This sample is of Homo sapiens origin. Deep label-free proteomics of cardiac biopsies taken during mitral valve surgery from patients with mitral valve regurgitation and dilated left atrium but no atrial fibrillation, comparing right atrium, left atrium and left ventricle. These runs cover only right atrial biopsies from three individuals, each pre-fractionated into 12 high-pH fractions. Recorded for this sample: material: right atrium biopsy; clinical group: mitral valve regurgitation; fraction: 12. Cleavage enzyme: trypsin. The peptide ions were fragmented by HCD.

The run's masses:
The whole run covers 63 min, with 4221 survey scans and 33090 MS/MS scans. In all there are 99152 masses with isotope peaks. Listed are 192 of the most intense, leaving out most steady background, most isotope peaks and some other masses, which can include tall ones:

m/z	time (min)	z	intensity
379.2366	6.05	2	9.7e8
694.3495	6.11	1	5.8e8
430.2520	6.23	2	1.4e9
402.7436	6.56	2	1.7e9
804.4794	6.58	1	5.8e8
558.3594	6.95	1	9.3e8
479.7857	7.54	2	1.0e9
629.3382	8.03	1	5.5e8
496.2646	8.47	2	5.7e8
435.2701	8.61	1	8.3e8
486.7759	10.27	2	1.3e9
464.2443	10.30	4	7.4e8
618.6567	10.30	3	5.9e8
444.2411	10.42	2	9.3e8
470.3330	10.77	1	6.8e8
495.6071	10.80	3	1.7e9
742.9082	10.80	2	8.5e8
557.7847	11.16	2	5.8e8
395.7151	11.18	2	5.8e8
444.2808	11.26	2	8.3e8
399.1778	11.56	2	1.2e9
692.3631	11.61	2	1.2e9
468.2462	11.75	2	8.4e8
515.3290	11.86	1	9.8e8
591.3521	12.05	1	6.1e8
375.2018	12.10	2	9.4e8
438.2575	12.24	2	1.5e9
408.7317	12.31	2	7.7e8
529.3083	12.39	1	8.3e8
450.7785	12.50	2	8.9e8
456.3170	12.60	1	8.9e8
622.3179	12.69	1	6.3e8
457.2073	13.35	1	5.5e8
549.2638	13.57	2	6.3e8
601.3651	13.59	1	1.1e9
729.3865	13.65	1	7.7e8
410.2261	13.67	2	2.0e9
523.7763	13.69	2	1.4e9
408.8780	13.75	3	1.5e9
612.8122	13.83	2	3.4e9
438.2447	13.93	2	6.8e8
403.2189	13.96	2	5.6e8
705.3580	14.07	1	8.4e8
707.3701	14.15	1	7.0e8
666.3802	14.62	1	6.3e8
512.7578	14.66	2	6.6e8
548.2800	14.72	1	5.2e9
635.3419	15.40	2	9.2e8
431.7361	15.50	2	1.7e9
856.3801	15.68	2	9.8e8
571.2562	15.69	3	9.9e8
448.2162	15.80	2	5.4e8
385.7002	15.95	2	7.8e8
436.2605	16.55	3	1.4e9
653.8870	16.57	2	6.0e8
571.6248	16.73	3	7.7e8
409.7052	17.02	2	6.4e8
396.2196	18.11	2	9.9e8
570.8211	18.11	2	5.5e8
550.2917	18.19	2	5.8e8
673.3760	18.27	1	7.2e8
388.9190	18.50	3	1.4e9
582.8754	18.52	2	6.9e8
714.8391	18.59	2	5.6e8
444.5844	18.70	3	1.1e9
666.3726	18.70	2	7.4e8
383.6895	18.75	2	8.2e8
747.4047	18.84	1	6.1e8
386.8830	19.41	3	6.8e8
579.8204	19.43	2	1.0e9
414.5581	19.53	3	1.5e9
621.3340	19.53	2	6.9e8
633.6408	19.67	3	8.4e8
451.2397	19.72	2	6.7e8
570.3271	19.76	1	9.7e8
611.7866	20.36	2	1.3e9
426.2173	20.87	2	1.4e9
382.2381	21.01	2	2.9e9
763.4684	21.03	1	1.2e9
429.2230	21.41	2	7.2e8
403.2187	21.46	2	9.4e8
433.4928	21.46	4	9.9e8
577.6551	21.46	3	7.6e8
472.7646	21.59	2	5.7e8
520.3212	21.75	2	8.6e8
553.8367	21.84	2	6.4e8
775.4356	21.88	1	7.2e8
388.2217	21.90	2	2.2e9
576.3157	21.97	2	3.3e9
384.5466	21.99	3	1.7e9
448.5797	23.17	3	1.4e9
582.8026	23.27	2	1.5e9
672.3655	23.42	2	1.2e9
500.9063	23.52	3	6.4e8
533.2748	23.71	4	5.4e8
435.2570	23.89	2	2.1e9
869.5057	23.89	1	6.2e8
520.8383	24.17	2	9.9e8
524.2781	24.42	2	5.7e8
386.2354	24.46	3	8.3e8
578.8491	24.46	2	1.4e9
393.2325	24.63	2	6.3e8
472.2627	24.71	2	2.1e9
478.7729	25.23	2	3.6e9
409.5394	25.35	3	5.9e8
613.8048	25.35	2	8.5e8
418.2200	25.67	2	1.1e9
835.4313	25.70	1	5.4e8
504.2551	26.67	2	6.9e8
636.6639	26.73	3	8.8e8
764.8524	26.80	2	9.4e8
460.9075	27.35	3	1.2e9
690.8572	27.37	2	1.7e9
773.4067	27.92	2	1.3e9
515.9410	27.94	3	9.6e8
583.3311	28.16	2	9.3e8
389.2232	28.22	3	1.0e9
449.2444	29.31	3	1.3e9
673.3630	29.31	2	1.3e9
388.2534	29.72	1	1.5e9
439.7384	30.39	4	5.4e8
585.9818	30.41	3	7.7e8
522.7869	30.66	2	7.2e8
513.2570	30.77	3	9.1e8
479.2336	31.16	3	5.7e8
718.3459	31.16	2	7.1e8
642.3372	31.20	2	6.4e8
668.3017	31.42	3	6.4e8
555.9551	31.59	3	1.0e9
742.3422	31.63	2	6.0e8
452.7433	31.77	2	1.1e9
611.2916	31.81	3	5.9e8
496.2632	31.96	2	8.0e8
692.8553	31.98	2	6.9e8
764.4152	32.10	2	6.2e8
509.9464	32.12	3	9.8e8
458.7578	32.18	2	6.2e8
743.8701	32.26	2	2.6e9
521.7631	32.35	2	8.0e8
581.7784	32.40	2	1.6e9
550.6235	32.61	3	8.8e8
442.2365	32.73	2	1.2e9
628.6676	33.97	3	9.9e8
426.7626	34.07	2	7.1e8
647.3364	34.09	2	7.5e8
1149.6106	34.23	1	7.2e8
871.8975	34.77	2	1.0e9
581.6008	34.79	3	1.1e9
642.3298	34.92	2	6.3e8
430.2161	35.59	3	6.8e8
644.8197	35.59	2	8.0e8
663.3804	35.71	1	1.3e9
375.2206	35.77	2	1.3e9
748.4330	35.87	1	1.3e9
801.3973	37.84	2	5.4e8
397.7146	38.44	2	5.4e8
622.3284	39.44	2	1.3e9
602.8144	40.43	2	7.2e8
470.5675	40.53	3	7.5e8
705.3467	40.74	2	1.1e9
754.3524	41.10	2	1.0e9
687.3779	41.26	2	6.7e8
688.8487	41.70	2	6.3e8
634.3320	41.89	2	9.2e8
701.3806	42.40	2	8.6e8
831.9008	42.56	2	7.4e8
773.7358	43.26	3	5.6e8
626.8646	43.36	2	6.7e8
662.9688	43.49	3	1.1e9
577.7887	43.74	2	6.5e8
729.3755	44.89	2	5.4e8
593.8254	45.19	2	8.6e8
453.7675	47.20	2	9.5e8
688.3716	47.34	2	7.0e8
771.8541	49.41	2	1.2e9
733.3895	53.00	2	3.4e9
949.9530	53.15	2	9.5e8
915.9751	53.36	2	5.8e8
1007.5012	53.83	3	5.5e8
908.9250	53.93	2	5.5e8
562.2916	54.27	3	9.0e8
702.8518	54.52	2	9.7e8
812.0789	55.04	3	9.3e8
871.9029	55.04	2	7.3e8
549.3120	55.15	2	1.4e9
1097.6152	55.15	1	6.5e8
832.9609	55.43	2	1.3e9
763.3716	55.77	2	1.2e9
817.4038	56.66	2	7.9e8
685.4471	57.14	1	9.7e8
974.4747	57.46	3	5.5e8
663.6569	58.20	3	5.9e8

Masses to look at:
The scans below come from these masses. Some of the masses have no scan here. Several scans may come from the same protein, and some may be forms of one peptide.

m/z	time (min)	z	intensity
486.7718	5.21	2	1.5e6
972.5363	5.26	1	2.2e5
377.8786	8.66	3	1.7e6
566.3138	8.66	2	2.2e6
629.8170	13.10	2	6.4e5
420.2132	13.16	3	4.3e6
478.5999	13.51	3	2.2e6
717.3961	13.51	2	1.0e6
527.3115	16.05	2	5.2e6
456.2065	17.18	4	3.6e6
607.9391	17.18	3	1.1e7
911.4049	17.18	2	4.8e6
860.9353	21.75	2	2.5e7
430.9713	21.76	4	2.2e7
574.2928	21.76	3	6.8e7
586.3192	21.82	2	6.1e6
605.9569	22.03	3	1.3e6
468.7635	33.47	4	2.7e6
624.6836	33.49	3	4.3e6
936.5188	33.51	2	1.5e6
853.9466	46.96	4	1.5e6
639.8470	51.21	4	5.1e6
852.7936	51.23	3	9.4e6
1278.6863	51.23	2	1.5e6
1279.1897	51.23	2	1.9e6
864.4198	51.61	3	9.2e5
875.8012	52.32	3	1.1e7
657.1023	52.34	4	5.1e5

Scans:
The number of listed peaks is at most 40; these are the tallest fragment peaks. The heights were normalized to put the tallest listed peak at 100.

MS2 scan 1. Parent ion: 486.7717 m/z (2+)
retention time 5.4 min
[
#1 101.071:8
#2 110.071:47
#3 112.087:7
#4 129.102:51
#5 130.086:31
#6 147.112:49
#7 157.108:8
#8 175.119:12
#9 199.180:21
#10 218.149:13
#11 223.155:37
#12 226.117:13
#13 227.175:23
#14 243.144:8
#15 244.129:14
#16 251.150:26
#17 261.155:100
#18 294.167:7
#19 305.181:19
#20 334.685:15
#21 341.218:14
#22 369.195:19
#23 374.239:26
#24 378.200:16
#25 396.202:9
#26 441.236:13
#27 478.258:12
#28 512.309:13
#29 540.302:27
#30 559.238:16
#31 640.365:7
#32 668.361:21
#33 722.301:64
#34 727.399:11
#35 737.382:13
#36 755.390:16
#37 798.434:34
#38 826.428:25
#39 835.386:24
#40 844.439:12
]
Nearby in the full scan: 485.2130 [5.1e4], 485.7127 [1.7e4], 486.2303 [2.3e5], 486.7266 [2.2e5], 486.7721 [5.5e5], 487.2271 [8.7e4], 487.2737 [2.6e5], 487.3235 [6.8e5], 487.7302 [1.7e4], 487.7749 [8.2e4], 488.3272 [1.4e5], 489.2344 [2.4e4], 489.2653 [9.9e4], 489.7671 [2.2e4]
Candidates:
1. RHFVQSAK 0.99
Source protein: Talin-2 (TLN2, Q9Y4G6)
Fragment annotation: 129.10 (y1-H2O) | 147.11 (y1) | 110.07 (imm. H) | 798.43 (a7) | 130.09 (y1-NH3) | 540.30 (b4) | 826.43 (b7) | 668.36 (b5) | 305.18 (y3) | 369.20 (b6-H2O(2+)) | 755.39 (b6) | 378.20 (b6(2+)) | 334.69 (b5(2+)) | 218.15 (y2) | 512.31 (a4) | 737.38 (b6-H2O) | 441.24 (b3) | 478.26 (precursor-NH3(2+)) | 727.40 (a6) | 101.07 (imm. Q) | 112.09 (imm. R-NH3) | 640.37 (a5) | 294.17 (b2)

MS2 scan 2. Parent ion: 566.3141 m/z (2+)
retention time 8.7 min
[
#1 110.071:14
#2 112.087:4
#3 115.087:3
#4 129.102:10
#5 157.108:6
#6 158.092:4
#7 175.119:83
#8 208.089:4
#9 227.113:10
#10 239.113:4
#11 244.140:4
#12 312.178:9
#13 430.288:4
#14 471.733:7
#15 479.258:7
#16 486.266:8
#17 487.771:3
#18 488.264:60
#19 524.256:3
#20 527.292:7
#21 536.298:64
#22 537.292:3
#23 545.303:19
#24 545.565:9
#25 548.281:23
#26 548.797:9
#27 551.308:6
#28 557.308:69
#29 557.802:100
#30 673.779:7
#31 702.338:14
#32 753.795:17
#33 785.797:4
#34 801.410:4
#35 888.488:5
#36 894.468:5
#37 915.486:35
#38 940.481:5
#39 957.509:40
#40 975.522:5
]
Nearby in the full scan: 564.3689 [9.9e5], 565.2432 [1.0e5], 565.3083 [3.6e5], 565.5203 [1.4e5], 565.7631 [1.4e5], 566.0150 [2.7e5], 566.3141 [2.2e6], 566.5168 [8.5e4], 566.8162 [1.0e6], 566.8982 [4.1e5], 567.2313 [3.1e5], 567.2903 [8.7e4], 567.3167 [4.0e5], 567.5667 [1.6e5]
Candidates:
1. SRIESEVRR 0.95
Source protein: Centromere/kinetochore protein zw10 homolog (ZW10, O43264)
Fragment annotation: 557.80 (precursor-NH3(2+)) | 175.12 (y1) | 557.31 (precursor-H2O(2+)) | 957.51 (b8) | 702.34 (b6) | 227.11 (b2-NH3) | 486.27 (b4) | 479.26 (b8(2+)) | 157.11 (y1-H2O) | 940.48 (b8-NH3) | 888.49 (y7) | 801.41 (b7) | 112.09 (imm. R-NH3) | 430.29 (y3) | 244.14 (b2) | 158.09 (y1-NH3)

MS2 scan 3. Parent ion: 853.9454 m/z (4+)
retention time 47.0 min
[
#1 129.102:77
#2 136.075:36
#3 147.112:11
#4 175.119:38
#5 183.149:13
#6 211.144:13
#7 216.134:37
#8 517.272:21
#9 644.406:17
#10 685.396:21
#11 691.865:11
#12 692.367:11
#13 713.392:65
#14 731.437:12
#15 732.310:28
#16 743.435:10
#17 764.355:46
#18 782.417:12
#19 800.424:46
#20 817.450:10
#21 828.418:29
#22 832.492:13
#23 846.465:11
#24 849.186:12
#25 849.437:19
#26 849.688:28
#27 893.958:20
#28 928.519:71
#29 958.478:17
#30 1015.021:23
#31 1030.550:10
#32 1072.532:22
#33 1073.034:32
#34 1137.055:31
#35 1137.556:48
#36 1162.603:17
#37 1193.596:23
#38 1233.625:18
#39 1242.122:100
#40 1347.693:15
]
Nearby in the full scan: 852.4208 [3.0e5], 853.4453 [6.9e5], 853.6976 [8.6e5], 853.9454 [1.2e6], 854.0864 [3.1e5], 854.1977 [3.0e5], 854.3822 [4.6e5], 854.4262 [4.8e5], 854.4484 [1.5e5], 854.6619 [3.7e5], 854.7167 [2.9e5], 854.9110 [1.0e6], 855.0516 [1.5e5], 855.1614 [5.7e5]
Candidates:
1. TRGTTPVSKPLEDIEARPDMQLESDLKLDR isolated at M+2 0.90
Source protein: Supervillin (SVIL, O95425)
Fragment annotation: 1242.12 (y21(2+)) | 928.52 (b9) | 713.39 (b7) | 1137.56 (y19(2+) 13C) | 800.42 (b8) | 175.12 (y1) | 216.13 (internal-SK) | 1073.03 (y18(2+) 13C) | 1137.06 (y19(2+)) | 828.42 (y21(3+)) | 1193.60 (y20(2+)) | 1015.02 (y17(2+)) | 1072.53 (y18(2+)) | 517.27 (b5) | 685.40 (a7) | 893.96 (y15(2+)) | 849.44 (y14-H2O(2+)) | 958.48 (y16(2+)) | 644.41 (y5) | 1347.69 (y11) | 183.15 (internal-PL-CO) | 211.14 (internal-PL) | 849.19 (precursor-NH3(4+)) | 782.42 (b8-H2O) | 692.37 (b13(2+) 13C) | 691.87 (b13(2+)) | 846.47 (y7)

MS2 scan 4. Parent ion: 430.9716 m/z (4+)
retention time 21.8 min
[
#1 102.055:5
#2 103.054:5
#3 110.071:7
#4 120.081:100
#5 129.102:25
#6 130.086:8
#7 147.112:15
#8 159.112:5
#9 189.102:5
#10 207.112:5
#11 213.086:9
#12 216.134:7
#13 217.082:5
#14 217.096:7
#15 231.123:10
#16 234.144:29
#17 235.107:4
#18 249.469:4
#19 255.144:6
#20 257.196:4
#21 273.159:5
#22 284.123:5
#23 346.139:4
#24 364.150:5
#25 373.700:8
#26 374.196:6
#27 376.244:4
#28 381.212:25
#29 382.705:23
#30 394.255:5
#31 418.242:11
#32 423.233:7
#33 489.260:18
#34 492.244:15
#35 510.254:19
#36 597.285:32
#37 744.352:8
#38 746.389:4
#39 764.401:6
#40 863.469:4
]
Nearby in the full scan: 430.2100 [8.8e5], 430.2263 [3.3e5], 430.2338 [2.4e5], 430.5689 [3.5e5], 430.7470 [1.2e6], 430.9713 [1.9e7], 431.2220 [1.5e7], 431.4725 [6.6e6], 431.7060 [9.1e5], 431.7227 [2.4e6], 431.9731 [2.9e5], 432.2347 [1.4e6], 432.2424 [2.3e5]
Candidates:
1. KKHPDASVNFSEFSK 0.99
Source protein: High mobility group protein B1 (HMGB1, P09429)
Fragment annotation: 120.08 (imm. F) | 597.29 (y5) | 234.14 (y2) | 381.21 (y3) | 129.10 (b2(2+)) | 382.71 (b7(2+)) | 510.25 (y4) | 489.26 (b9(2+)) | 147.11 (y1) | 492.24 (y4-H2O) | 213.09 (internal-PD) | 130.09 (y1-NH3) | 744.35 (y6) | 373.70 (b7-H2O(2+)) | 423.23 (b8-H2O(2+)) | 216.13 (y2-H2O) | 110.07 (imm. H) | 217.10 (internal-FS-H2O) | 764.40 (b7) | 217.08 (internal-SE) | 394.26 (b3) | 284.12 (internal-PDA) | 207.11 (internal-FS-CO) | 102.06 (imm. E) | 364.15 (internal-FSE) | 257.20 (b2) | 863.47 (b8) | 376.24 (b3-H2O) | 346.14 (internal-FSE-H2O) | 746.39 (b7-H2O) | 235.11 (internal-FS)

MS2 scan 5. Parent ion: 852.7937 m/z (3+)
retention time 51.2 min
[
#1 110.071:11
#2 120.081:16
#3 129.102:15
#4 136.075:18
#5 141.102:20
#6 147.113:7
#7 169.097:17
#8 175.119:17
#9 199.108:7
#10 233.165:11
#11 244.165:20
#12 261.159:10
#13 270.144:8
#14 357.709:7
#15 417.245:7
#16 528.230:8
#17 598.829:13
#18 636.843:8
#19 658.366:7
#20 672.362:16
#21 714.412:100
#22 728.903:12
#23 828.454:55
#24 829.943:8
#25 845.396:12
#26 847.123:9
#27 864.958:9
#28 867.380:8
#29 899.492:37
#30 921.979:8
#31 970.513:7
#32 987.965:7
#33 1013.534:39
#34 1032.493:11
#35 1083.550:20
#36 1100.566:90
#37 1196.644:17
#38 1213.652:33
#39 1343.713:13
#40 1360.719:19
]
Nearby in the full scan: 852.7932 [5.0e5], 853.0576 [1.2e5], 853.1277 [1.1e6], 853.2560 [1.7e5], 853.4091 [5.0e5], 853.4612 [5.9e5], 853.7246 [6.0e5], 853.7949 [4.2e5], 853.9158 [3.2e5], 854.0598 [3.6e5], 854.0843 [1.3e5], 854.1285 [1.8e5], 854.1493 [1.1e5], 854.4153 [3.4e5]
Candidates:
1. APTEEGKKELLFLSNANPSLLER 0.99
Source protein: Small ribosomal subunit protein mS29 (DAP3, P51398)
Fragment annotation: 714.41 (y6) | 1100.57 (y10) | 828.45 (y7) | 1013.53 (y9) | 899.49 (y8) | 1213.65 (y11) | 141.10 (a2) | 1360.72 (y12) | 1196.64 (b11) | 175.12 (y1) | 169.10 (b2) | 672.36 (b12(2+)) | 120.08 (imm. F) | 598.83 (b11(2+)) | 1343.71 (b12) | 728.90 (b13(2+)) | 233.17 (internal-LF-CO) | 261.16 (internal-LF) | 864.96 (b16(2+)) | 847.12 (precursor-NH3(3+)) | 270.14 (b3) | 528.23 (b5) | 921.98 (b17(2+)) | 357.71 (y6(2+)) | 970.51 (b18(2+)) | 199.11 (internal-PT) | 417.25 (y3)

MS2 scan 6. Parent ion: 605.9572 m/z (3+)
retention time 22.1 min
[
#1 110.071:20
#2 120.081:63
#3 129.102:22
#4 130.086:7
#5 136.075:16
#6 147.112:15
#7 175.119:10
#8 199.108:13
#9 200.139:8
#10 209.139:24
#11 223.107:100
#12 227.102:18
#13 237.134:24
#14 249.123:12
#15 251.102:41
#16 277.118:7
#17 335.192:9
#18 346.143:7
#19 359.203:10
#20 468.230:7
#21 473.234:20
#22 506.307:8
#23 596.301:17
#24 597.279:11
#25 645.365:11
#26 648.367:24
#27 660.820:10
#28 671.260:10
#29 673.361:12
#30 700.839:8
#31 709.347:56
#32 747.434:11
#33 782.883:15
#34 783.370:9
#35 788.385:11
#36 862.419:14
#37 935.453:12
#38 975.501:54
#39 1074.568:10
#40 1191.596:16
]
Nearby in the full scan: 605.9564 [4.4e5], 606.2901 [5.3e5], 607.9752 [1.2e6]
Candidates:
1. SYFPESQNDVGKQSTK isolated at M+1 0.99
Source protein: Ankyrin-3 (ANK3, Q12955)
Fragment annotation: 223.11 (a2) | 120.08 (imm. F) | 709.35 (y13(2+)) | 251.10 (b2) | 648.37 (y6) | 129.10 (y1-H2O) | 473.23 (y13(3+)) | 227.10 (internal-PE) | 596.30 (y11(2+)) | 1191.60 (y11) | 136.08 (imm. Y) | 782.88 (y14(2+)) | 147.11 (y1) | 199.11 (internal-PE-CO) | 747.43 (y7) | 660.82 (y12(2+)) | 671.26 (internal-PESQND) | 335.19 (y3) | 700.84 (y13-NH3(2+)) | 130.09 (y1-NH3)

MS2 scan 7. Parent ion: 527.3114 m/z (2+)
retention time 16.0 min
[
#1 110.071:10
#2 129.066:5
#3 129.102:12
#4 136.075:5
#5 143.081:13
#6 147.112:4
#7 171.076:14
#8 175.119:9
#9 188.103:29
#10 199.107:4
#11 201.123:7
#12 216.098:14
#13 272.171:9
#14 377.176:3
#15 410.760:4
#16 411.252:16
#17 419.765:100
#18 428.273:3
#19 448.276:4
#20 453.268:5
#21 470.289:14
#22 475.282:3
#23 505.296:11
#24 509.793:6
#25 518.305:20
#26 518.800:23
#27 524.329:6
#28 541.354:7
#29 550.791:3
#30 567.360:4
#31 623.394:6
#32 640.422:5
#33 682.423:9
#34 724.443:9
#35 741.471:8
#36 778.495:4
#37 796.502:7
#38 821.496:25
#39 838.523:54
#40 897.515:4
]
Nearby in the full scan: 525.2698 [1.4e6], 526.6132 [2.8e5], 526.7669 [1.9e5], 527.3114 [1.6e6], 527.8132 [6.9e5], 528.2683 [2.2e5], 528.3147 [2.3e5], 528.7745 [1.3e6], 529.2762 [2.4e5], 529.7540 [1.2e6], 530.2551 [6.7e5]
Candidates:
1. NTPTVLRPR 0.99
Source protein: Small G protein signaling modulator 1 (SGSM1, Q2NKQ1)
Fragment annotation: 419.77 (y7(2+)) | 838.52 (y7) | 188.10 (a2) | 821.50 (y7-NH3) | 518.80 (precursor-NH3(2+)) | 518.31 (precursor-H2O(2+)) | 470.29 (y8(2+)) | 216.10 (b2) | 272.17 (y2) | 724.44 (y6-NH3) | 175.12 (y1) | 741.47 (y6) | 201.12 (internal-TV) | 541.35 (y4) | 623.39 (y5-NH3) | 524.33 (y4-NH3) | 640.42 (y5) | 410.76 (y7-H2O(2+)) | 199.11 (internal-TP) | 567.36 (internal-PTVLR) | 428.27 (y3)

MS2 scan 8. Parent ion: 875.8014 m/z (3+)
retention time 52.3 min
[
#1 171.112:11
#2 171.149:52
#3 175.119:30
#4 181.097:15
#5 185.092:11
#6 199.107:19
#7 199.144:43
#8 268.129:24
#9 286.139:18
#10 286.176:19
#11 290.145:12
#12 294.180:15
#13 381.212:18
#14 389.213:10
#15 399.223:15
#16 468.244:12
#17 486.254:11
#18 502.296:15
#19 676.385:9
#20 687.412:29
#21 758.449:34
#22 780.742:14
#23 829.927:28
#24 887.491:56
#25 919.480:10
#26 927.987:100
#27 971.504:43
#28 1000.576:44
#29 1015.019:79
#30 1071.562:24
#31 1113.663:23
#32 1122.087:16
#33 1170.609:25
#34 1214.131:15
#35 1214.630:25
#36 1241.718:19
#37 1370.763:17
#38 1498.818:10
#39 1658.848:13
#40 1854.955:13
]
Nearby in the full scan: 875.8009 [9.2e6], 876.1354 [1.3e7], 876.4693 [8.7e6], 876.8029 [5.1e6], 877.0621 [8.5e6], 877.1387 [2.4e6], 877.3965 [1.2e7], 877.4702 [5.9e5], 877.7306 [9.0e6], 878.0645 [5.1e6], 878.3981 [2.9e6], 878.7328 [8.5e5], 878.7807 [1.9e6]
Candidates:
1. VVSPTISSPVC[Carbamidomethyl]QEQLIEAGKLVDR 0.99
Source protein: Talin-2 (TLN2, Q9Y4G6)
Fragment annotation: 927.99 (y16(2+)) | 1015.02 (y18(2+)) | 887.49 (y8) | 171.15 (a2) | 1000.58 (y9) | 199.14 (b2) | 971.50 (y17(2+)) | 758.45 (y7) | 175.12 (y1) | 687.41 (y6) | 829.93 (y14(2+)) | 1214.63 (y22(2+) 13C) | 1170.61 (y21(2+)) | 1071.56 (y19(2+)) | 268.13 (internal-SPT-H2O) | 1113.66 (y10) | 199.11 (internal-PT) | 1241.72 (y11) | 286.18 (b3) | 286.14 (internal-SPT) | 1370.76 (y12) | 1122.09 (y20(2+)) | 181.10 (internal-PT-H2O) | 1214.13 (y22(2+)) | 399.22 (internal-SPTI) | 502.30 (y4) | 780.74 (y21(3+)) | 1658.85 (y14) | 1854.96 (y16) | 290.15 (y2) | 486.25 (internal-PTISS) | 171.11 (internal-PT-CO) | 185.09 (internal-SP) | 919.48 (y16-NH3(2+)) | 1498.82 (y13) | 389.21 (y3)

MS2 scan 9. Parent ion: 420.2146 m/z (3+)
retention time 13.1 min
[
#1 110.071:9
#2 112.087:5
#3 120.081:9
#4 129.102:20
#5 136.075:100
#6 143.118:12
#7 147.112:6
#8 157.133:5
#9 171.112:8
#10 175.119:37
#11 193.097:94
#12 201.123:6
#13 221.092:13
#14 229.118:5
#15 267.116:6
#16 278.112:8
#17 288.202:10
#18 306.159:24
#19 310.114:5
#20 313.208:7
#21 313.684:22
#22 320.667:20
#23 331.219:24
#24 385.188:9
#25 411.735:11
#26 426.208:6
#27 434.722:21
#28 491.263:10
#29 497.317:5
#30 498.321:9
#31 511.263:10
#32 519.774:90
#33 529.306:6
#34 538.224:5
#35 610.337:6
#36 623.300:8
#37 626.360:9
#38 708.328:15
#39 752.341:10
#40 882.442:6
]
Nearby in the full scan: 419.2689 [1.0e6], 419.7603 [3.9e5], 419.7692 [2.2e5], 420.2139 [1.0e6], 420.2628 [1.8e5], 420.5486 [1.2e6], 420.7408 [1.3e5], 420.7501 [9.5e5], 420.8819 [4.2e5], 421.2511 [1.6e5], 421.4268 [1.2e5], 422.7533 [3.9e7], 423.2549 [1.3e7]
Candidates:
1. GYGLVEGHDRR 0.99
Source protein: Supervillin (SVIL, O95425)
Fragment annotation: 136.08 (imm. Y) | 193.10 (a2) | 519.77 (y9(2+)) | 175.12 (y1) | 331.22 (y2) | 434.72 (y7(2+)) | 320.67 (y5(2+)) | 221.09 (b2) | 143.12 (internal-GL-CO) | 511.26 (y9-NH3(2+)) | 491.26 (y8(2+)) | 752.34 (y6-NH3) | 110.07 (imm. H) | 385.19 (y6(2+)) | 171.11 (internal-GL) | 278.11 (b3) | 623.30 (y5-NH3) | 313.21 (y2-H2O) | 201.12 (internal-VE-CO) | 426.21 (y7-NH3(2+)) | 310.11 (internal-GHD) | 229.12 (internal-VE) | 112.09 (imm. R-NH3)

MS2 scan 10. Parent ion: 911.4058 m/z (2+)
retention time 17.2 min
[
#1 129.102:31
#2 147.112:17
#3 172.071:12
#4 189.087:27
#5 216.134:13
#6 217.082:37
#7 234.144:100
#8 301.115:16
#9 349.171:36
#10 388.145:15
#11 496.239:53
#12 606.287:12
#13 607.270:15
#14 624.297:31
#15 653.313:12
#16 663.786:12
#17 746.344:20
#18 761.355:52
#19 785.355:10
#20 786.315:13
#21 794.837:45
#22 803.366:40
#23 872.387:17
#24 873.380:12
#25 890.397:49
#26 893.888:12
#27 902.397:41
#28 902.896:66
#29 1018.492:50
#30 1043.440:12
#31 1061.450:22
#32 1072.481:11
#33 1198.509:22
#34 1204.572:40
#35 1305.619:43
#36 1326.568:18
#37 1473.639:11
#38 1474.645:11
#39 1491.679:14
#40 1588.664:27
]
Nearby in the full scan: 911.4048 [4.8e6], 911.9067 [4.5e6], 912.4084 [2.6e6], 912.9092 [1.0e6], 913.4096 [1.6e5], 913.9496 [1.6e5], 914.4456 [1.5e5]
Candidates:
1. SENGETWKEHQFDSK 0.99
Source protein: Ankyrin-3 (ANK3, Q12955)
Fragment annotation: 234.14 (y2) | 902.90 (precursor-NH3(2+)) | 496.24 (y4) | 761.36 (y6) | 1018.49 (y8) | 890.40 (y7) | 794.84 (b13(2+)) | 1305.62 (y10) | 902.40 (precursor-H2O(2+)) | 803.37 (y13(2+)) | 1204.57 (y9) | 217.08 (b2) | 349.17 (y3) | 624.30 (y5) | 129.10 (y1-H2O) | 189.09 (a2) | 1588.66 (b13) | 1061.45 (b9) | 1198.51 (b10) | 746.34 (y12(2+)) | 1326.57 (b11) | 147.11 (y1) | 872.39 (y7-H2O) | 301.12 (internal-ENG) | 607.27 (y5-NH3) | 388.15 (b4) | 1491.68 (y12) | 216.13 (y2-H2O) | 606.29 (y5-H2O) | 172.07 (internal-NG) | 1043.44 (b9-H2O) | 663.79 (b11(2+)) | 653.31 (y10(2+)) | 1474.65 (y12-NH3) | 1473.64 (b12)

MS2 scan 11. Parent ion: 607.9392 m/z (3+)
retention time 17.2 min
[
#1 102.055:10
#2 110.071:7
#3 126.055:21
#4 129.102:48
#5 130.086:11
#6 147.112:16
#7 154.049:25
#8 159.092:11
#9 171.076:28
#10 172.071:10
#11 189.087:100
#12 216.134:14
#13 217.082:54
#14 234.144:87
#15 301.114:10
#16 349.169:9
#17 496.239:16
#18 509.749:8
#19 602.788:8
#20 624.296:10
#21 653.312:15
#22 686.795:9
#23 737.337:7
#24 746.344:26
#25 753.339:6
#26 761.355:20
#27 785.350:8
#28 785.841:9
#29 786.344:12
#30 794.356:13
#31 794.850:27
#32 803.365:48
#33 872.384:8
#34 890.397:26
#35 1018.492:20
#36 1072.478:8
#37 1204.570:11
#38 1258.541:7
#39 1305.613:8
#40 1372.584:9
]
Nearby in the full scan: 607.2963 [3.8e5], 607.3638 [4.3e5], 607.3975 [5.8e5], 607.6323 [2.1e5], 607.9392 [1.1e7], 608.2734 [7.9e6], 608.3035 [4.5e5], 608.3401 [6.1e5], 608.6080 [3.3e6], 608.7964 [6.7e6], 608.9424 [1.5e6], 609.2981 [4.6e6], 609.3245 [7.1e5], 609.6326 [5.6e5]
The same neutral mass as scan 10, in a different charge state and at about the same time. The peaks in common include that scan's y6, y7, y8, y9, y10, y10(2+), y12(2+) and y13(2+).
Candidates:
1. SENGETWKEHQFDSK 0.99
Source protein: Ankyrin-3 (ANK3, Q12955)
Fragment annotation: 189.09 (a2) | 234.14 (y2) | 217.08 (b2) | 129.10 (y1-H2O) | 803.37 (y13(2+)) | 746.34 (y12(2+)) | 890.40 (y7) | 1018.49 (y8) | 761.36 (y6) | 147.11 (y1) | 496.24 (y4) | 653.31 (y10(2+)) | 216.13 (y2-H2O) | 794.36 (y13-H2O(2+)) | 1204.57 (y9) | 130.09 (y1-NH3) | 159.09 (imm. W) | 301.11 (internal-ENG) | 172.07 (internal-NG) | 102.06 (imm. E) | 624.30 (y5) | 349.17 (y3) | 1305.61 (y10) | 872.38 (y7-H2O) | 509.75 (y8(2+)) | 602.79 (y9(2+)) | 110.07 (imm. H)

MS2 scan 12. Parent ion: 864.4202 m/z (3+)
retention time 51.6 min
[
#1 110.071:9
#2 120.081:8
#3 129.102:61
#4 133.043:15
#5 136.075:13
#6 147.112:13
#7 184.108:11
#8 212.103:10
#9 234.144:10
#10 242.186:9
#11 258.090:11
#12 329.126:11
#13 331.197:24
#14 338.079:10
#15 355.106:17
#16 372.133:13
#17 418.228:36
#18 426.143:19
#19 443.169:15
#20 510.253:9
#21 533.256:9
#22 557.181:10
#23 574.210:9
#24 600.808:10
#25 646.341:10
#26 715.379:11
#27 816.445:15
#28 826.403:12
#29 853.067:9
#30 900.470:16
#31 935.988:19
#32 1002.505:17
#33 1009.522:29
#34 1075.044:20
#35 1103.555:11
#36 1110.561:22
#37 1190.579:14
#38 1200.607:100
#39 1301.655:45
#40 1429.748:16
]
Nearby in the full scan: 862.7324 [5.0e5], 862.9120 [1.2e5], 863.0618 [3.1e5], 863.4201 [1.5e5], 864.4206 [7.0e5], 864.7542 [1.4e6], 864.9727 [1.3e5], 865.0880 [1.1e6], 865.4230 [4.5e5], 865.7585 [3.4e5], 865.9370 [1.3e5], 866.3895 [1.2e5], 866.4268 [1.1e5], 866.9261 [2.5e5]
Candidates:
1. NPC[Carbamidomethyl]AMFAAGEIKTPTGEGLLDSPSK 0.99
Source protein: Supervillin (SVIL, O95425)
Fragment annotation: 1200.61 (y12) | 129.10 (y1-H2O) | 1301.66 (y13) | 418.23 (y4) | 1009.52 (y20(2+)) | 331.20 (y3) | 1110.56 (y22(2+)) | 1075.04 (y21(2+)) | 935.99 (y19(2+)) | 426.14 (b4-NH3) | 355.11 (b3-NH3) | 1002.51 (y10) | 900.47 (y18(2+)) | 1429.75 (y14) | 816.45 (y8) | 133.04 (imm. C(cam)) | 443.17 (b4) | 1190.58 (y23(2+)) | 372.13 (b3) | 147.11 (y1) | 826.40 (y24(3+)) | 258.09 (internal-PC[Carbamidomethyl]) | 715.38 (y14(2+)) | 329.13 (internal-PC[Carbamidomethyl]A) | 1103.56 (y11) | 184.11 (a2) | 234.14 (y2) | 646.34 (y6) | 600.81 (y12(2+)) | 212.10 (b2) | 557.18 (b5-NH3) | 574.21 (b5) | 533.26 (y5) | 242.19 (internal-IK) | 120.08 (imm. F)

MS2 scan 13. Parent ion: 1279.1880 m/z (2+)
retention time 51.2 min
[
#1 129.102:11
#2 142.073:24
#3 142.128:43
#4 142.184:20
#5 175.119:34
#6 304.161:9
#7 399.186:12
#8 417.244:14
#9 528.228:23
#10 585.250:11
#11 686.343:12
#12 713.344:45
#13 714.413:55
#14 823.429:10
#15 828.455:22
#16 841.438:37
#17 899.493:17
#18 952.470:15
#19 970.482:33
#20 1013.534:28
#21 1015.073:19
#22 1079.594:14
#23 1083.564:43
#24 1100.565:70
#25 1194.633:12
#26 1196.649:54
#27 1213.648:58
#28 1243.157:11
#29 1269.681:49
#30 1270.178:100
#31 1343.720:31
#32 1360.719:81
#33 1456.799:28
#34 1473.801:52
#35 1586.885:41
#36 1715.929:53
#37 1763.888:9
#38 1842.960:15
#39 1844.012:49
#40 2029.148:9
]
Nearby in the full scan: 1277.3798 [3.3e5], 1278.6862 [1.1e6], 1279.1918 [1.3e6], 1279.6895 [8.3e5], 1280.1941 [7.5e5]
Candidates:
1. APTEEGKKELLFLSNANPSLLER isolated at M+1 0.99
Source protein: Small ribosomal subunit protein mS29 (DAP3, P51398)
Fragment annotation: 1270.18 (precursor-NH3(2+)) | 1360.72 (y12) | 1100.57 (y10) | 1213.65 (y11) | 714.41 (y6) | 1196.65 (b11) | 1715.93 (y15) | 1473.80 (y13) | 1269.68 (precursor-H2O(2+)) | 1844.01 (y16) | 713.34 (b7) | 1083.56 (b10) | 1586.89 (y14) | 841.44 (b8) | 175.12 (y1) | 970.48 (b9) | 1343.72 (b12) | 1456.80 (b13) | 1013.53 (y9) | 528.23 (b5) | 828.46 (y7) | 1015.07 (y18(2+)) | 899.49 (y8) | 1842.96 (b17) | 952.47 (b9-H2O) | 417.24 (y3) | 1079.59 (y19(2+)) | 399.19 (b4) | 1194.63 (y21(2+)) | 1243.16 (y22(2+)) | 585.25 (b6) | 823.43 (b8-H2O) | 2029.15 (y18) | 304.16 (y2)

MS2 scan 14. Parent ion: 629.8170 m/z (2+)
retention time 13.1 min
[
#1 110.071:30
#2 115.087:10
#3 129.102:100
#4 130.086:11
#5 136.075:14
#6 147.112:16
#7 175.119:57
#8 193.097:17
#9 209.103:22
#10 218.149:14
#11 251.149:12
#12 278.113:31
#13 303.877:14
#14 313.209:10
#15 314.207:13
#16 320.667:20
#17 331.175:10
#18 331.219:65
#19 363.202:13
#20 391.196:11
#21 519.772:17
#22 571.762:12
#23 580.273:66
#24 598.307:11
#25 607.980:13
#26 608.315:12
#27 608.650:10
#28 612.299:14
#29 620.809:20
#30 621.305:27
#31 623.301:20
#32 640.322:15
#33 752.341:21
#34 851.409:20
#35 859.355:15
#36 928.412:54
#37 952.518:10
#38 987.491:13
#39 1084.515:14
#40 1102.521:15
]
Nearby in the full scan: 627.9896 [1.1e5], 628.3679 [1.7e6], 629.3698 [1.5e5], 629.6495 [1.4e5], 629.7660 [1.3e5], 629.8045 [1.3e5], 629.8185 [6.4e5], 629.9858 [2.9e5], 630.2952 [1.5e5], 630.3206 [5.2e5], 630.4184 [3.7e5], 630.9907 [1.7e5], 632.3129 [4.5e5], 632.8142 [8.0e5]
The same neutral mass as scan 9, in a different charge state and at about the same time. Recurring here: that scan's b3, y1, y2, y5(2+) and y9(2+).
Candidates:
1. GYGLVEGHDRR 0.99
Source protein: Supervillin (SVIL, O95425)
Fragment annotation: 331.22 (y2) | 175.12 (y1) | 928.41 (b9) | 278.11 (b3) | 110.07 (imm. H) | 621.31 (precursor-NH3(2+)) | 752.34 (y6-NH3) | 620.81 (precursor-H2O(2+)) | 623.30 (y5-NH3) | 851.41 (y7-NH3) | 320.67 (y5(2+)) | 519.77 (y9(2+)) | 193.10 (a2) | 640.32 (y5) | 136.08 (imm. Y) | 1084.52 (b10) | 363.20 (a4) | 391.20 (b4) | 313.21 (y2-H2O)

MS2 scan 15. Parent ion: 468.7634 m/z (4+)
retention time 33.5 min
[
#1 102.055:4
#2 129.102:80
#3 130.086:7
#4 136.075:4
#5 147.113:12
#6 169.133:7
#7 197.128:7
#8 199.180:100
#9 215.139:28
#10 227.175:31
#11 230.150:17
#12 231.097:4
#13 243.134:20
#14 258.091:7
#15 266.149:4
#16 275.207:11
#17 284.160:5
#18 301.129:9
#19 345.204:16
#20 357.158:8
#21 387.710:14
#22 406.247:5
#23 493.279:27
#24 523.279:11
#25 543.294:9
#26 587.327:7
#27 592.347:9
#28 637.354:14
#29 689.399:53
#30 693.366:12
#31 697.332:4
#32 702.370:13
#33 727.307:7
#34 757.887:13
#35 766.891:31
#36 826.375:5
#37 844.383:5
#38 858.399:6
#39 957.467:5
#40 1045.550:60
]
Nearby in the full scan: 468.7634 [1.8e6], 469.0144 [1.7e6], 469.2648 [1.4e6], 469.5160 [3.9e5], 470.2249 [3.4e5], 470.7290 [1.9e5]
Candidates:
1. LIIEETKPC[Carbamidomethyl]VPVSMKK 0.99
Source protein: Ankyrin-3 (ANK3, Q12955)
Fragment annotation: 199.18 (a2) | 129.10 (y1-H2O) | 1045.55 (y9) | 689.40 (y6) | 227.18 (b2) | 766.89 (y13(2+)) | 215.14 (internal-IE-CO) | 493.28 (y4) | 243.13 (internal-IE) | 230.15 (internal-TK) | 345.20 (y6(2+)) | 757.89 (y13-H2O(2+)) | 702.37 (y12(2+)) | 147.11 (y1) | 693.37 (y12-H2O(2+)) | 523.28 (y9(2+)) | 275.21 (y2) | 543.29 (internal-PVSMK) | 592.35 (y5) | 357.16 (internal-PC[Carbamidomethyl]V) | 130.09 (y1-NH3) | 197.13 (internal-VP) | 258.09 (internal-PC[Carbamidomethyl]) | 169.13 (internal-VP-CO) | 587.33 (y10(2+)) | 406.25 (y3) | 284.16 (internal-PVS) | 102.06 (imm. E) | 266.15 (internal-PVS-H2O) | 231.10 (internal-ET)

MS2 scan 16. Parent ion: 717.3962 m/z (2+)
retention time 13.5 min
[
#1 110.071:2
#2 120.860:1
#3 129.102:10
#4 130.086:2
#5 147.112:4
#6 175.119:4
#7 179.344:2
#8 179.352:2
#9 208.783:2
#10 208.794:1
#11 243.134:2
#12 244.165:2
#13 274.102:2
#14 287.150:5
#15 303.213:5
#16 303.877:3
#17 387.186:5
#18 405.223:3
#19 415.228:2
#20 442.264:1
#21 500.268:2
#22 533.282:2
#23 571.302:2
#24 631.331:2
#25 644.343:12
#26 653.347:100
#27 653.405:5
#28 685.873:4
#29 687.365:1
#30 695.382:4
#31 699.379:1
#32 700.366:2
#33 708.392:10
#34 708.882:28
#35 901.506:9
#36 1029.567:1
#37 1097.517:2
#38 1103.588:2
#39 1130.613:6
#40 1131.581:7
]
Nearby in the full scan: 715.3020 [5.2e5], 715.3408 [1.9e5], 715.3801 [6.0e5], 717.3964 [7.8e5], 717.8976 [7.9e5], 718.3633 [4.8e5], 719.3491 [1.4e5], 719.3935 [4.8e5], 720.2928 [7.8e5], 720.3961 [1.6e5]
Candidates:
1. FRTQPITSAERK 0.90
Source protein: Supervillin (SVIL, O95425)
Fragment annotation: 708.88 (precursor-NH3(2+)) | 644.34 (b11(2+)) | 708.39 (precursor-H2O(2+)) | 129.10 (y1-H2O) | 901.51 (y8) | 1131.58 (b10) | 1130.61 (y10) | 303.21 (y2) | 287.15 (b2-NH3) | 147.11 (y1) | 405.22 (b3) | 533.28 (b4) | 415.23 (y3-NH3) | 1103.59 (a10) | 130.09 (y1-NH3) | 1029.57 (y9)

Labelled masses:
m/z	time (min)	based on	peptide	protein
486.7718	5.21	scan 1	RHFVQSAK	TLN2
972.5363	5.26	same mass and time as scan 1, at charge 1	RHFVQSAK	TLN2
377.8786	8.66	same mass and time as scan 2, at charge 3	SRIESEVRR	ZW10
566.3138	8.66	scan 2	SRIESEVRR	ZW10
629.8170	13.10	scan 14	GYGLVEGHDRR	SVIL
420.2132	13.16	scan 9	GYGLVEGHDRR	SVIL
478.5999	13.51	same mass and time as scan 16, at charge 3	FRTQPITSAERK	SVIL
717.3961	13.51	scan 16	FRTQPITSAERK	SVIL
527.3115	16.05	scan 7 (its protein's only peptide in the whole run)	NTPTVLRPR	SGSM1 (rests on one peptide)
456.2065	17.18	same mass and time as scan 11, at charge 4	SENGETWKEHQFDSK	ANK3
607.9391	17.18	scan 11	SENGETWKEHQFDSK	ANK3
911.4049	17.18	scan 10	SENGETWKEHQFDSK	ANK3
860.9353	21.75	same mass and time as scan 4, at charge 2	KKHPDASVNFSEFSK	HMGB1
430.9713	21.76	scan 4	KKHPDASVNFSEFSK	HMGB1
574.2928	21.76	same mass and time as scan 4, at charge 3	KKHPDASVNFSEFSK	HMGB1
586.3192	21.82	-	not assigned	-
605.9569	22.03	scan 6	SYFPESQNDVGKQSTK isolated at M+1	ANK3
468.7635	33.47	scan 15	LIIEETKPC[Carbamidomethyl]VPVSMKK	ANK3
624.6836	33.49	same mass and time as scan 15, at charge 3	LIIEETKPC[Carbamidomethyl]VPVSMKK	ANK3
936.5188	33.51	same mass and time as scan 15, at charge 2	LIIEETKPC[Carbamidomethyl]VPVSMKK	ANK3
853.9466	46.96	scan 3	TRGTTPVSKPLEDIEARPDMQLESDLKLDR isolated at M+2	SVIL
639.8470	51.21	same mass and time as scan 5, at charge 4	APTEEGKKELLFLSNANPSLLER	DAP3
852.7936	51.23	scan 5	APTEEGKKELLFLSNANPSLLER	DAP3
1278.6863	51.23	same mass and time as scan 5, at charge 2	APTEEGKKELLFLSNANPSLLER	DAP3
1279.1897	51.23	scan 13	APTEEGKKELLFLSNANPSLLER isolated at M+1	DAP3
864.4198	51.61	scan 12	NPC[Carbamidomethyl]AMFAAGEIKTPTGEGLLDSPSK	SVIL
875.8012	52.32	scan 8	VVSPTISSPVC[Carbamidomethyl]QEQLIEAGKLVDR	TLN2
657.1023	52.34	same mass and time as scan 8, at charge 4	VVSPTISSPVC[Carbamidomethyl]QEQLIEAGKLVDR	TLN2

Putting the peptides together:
- Scans 1 and 8: 2 peptides of Talin-2 (TLN2, Q9Y4G6). These scans cover residues 725-748 and 1525-1532 of its 2542 residues.
- Scans 3, 9, 12, 14 and 16: 4 peptides of Supervillin (SVIL, O95425). These scans cover residues 655-666, 1099-1123, 1240-1269 and 1735-1745 of its 2214 residues.
- Scans 6, 10, 11 and 15: 3 peptides of Ankyrin-3 (ANK3, Q12955). These scans cover residues 1082-1096, 4265-4280 and 4313-4328 of its 4377 residues.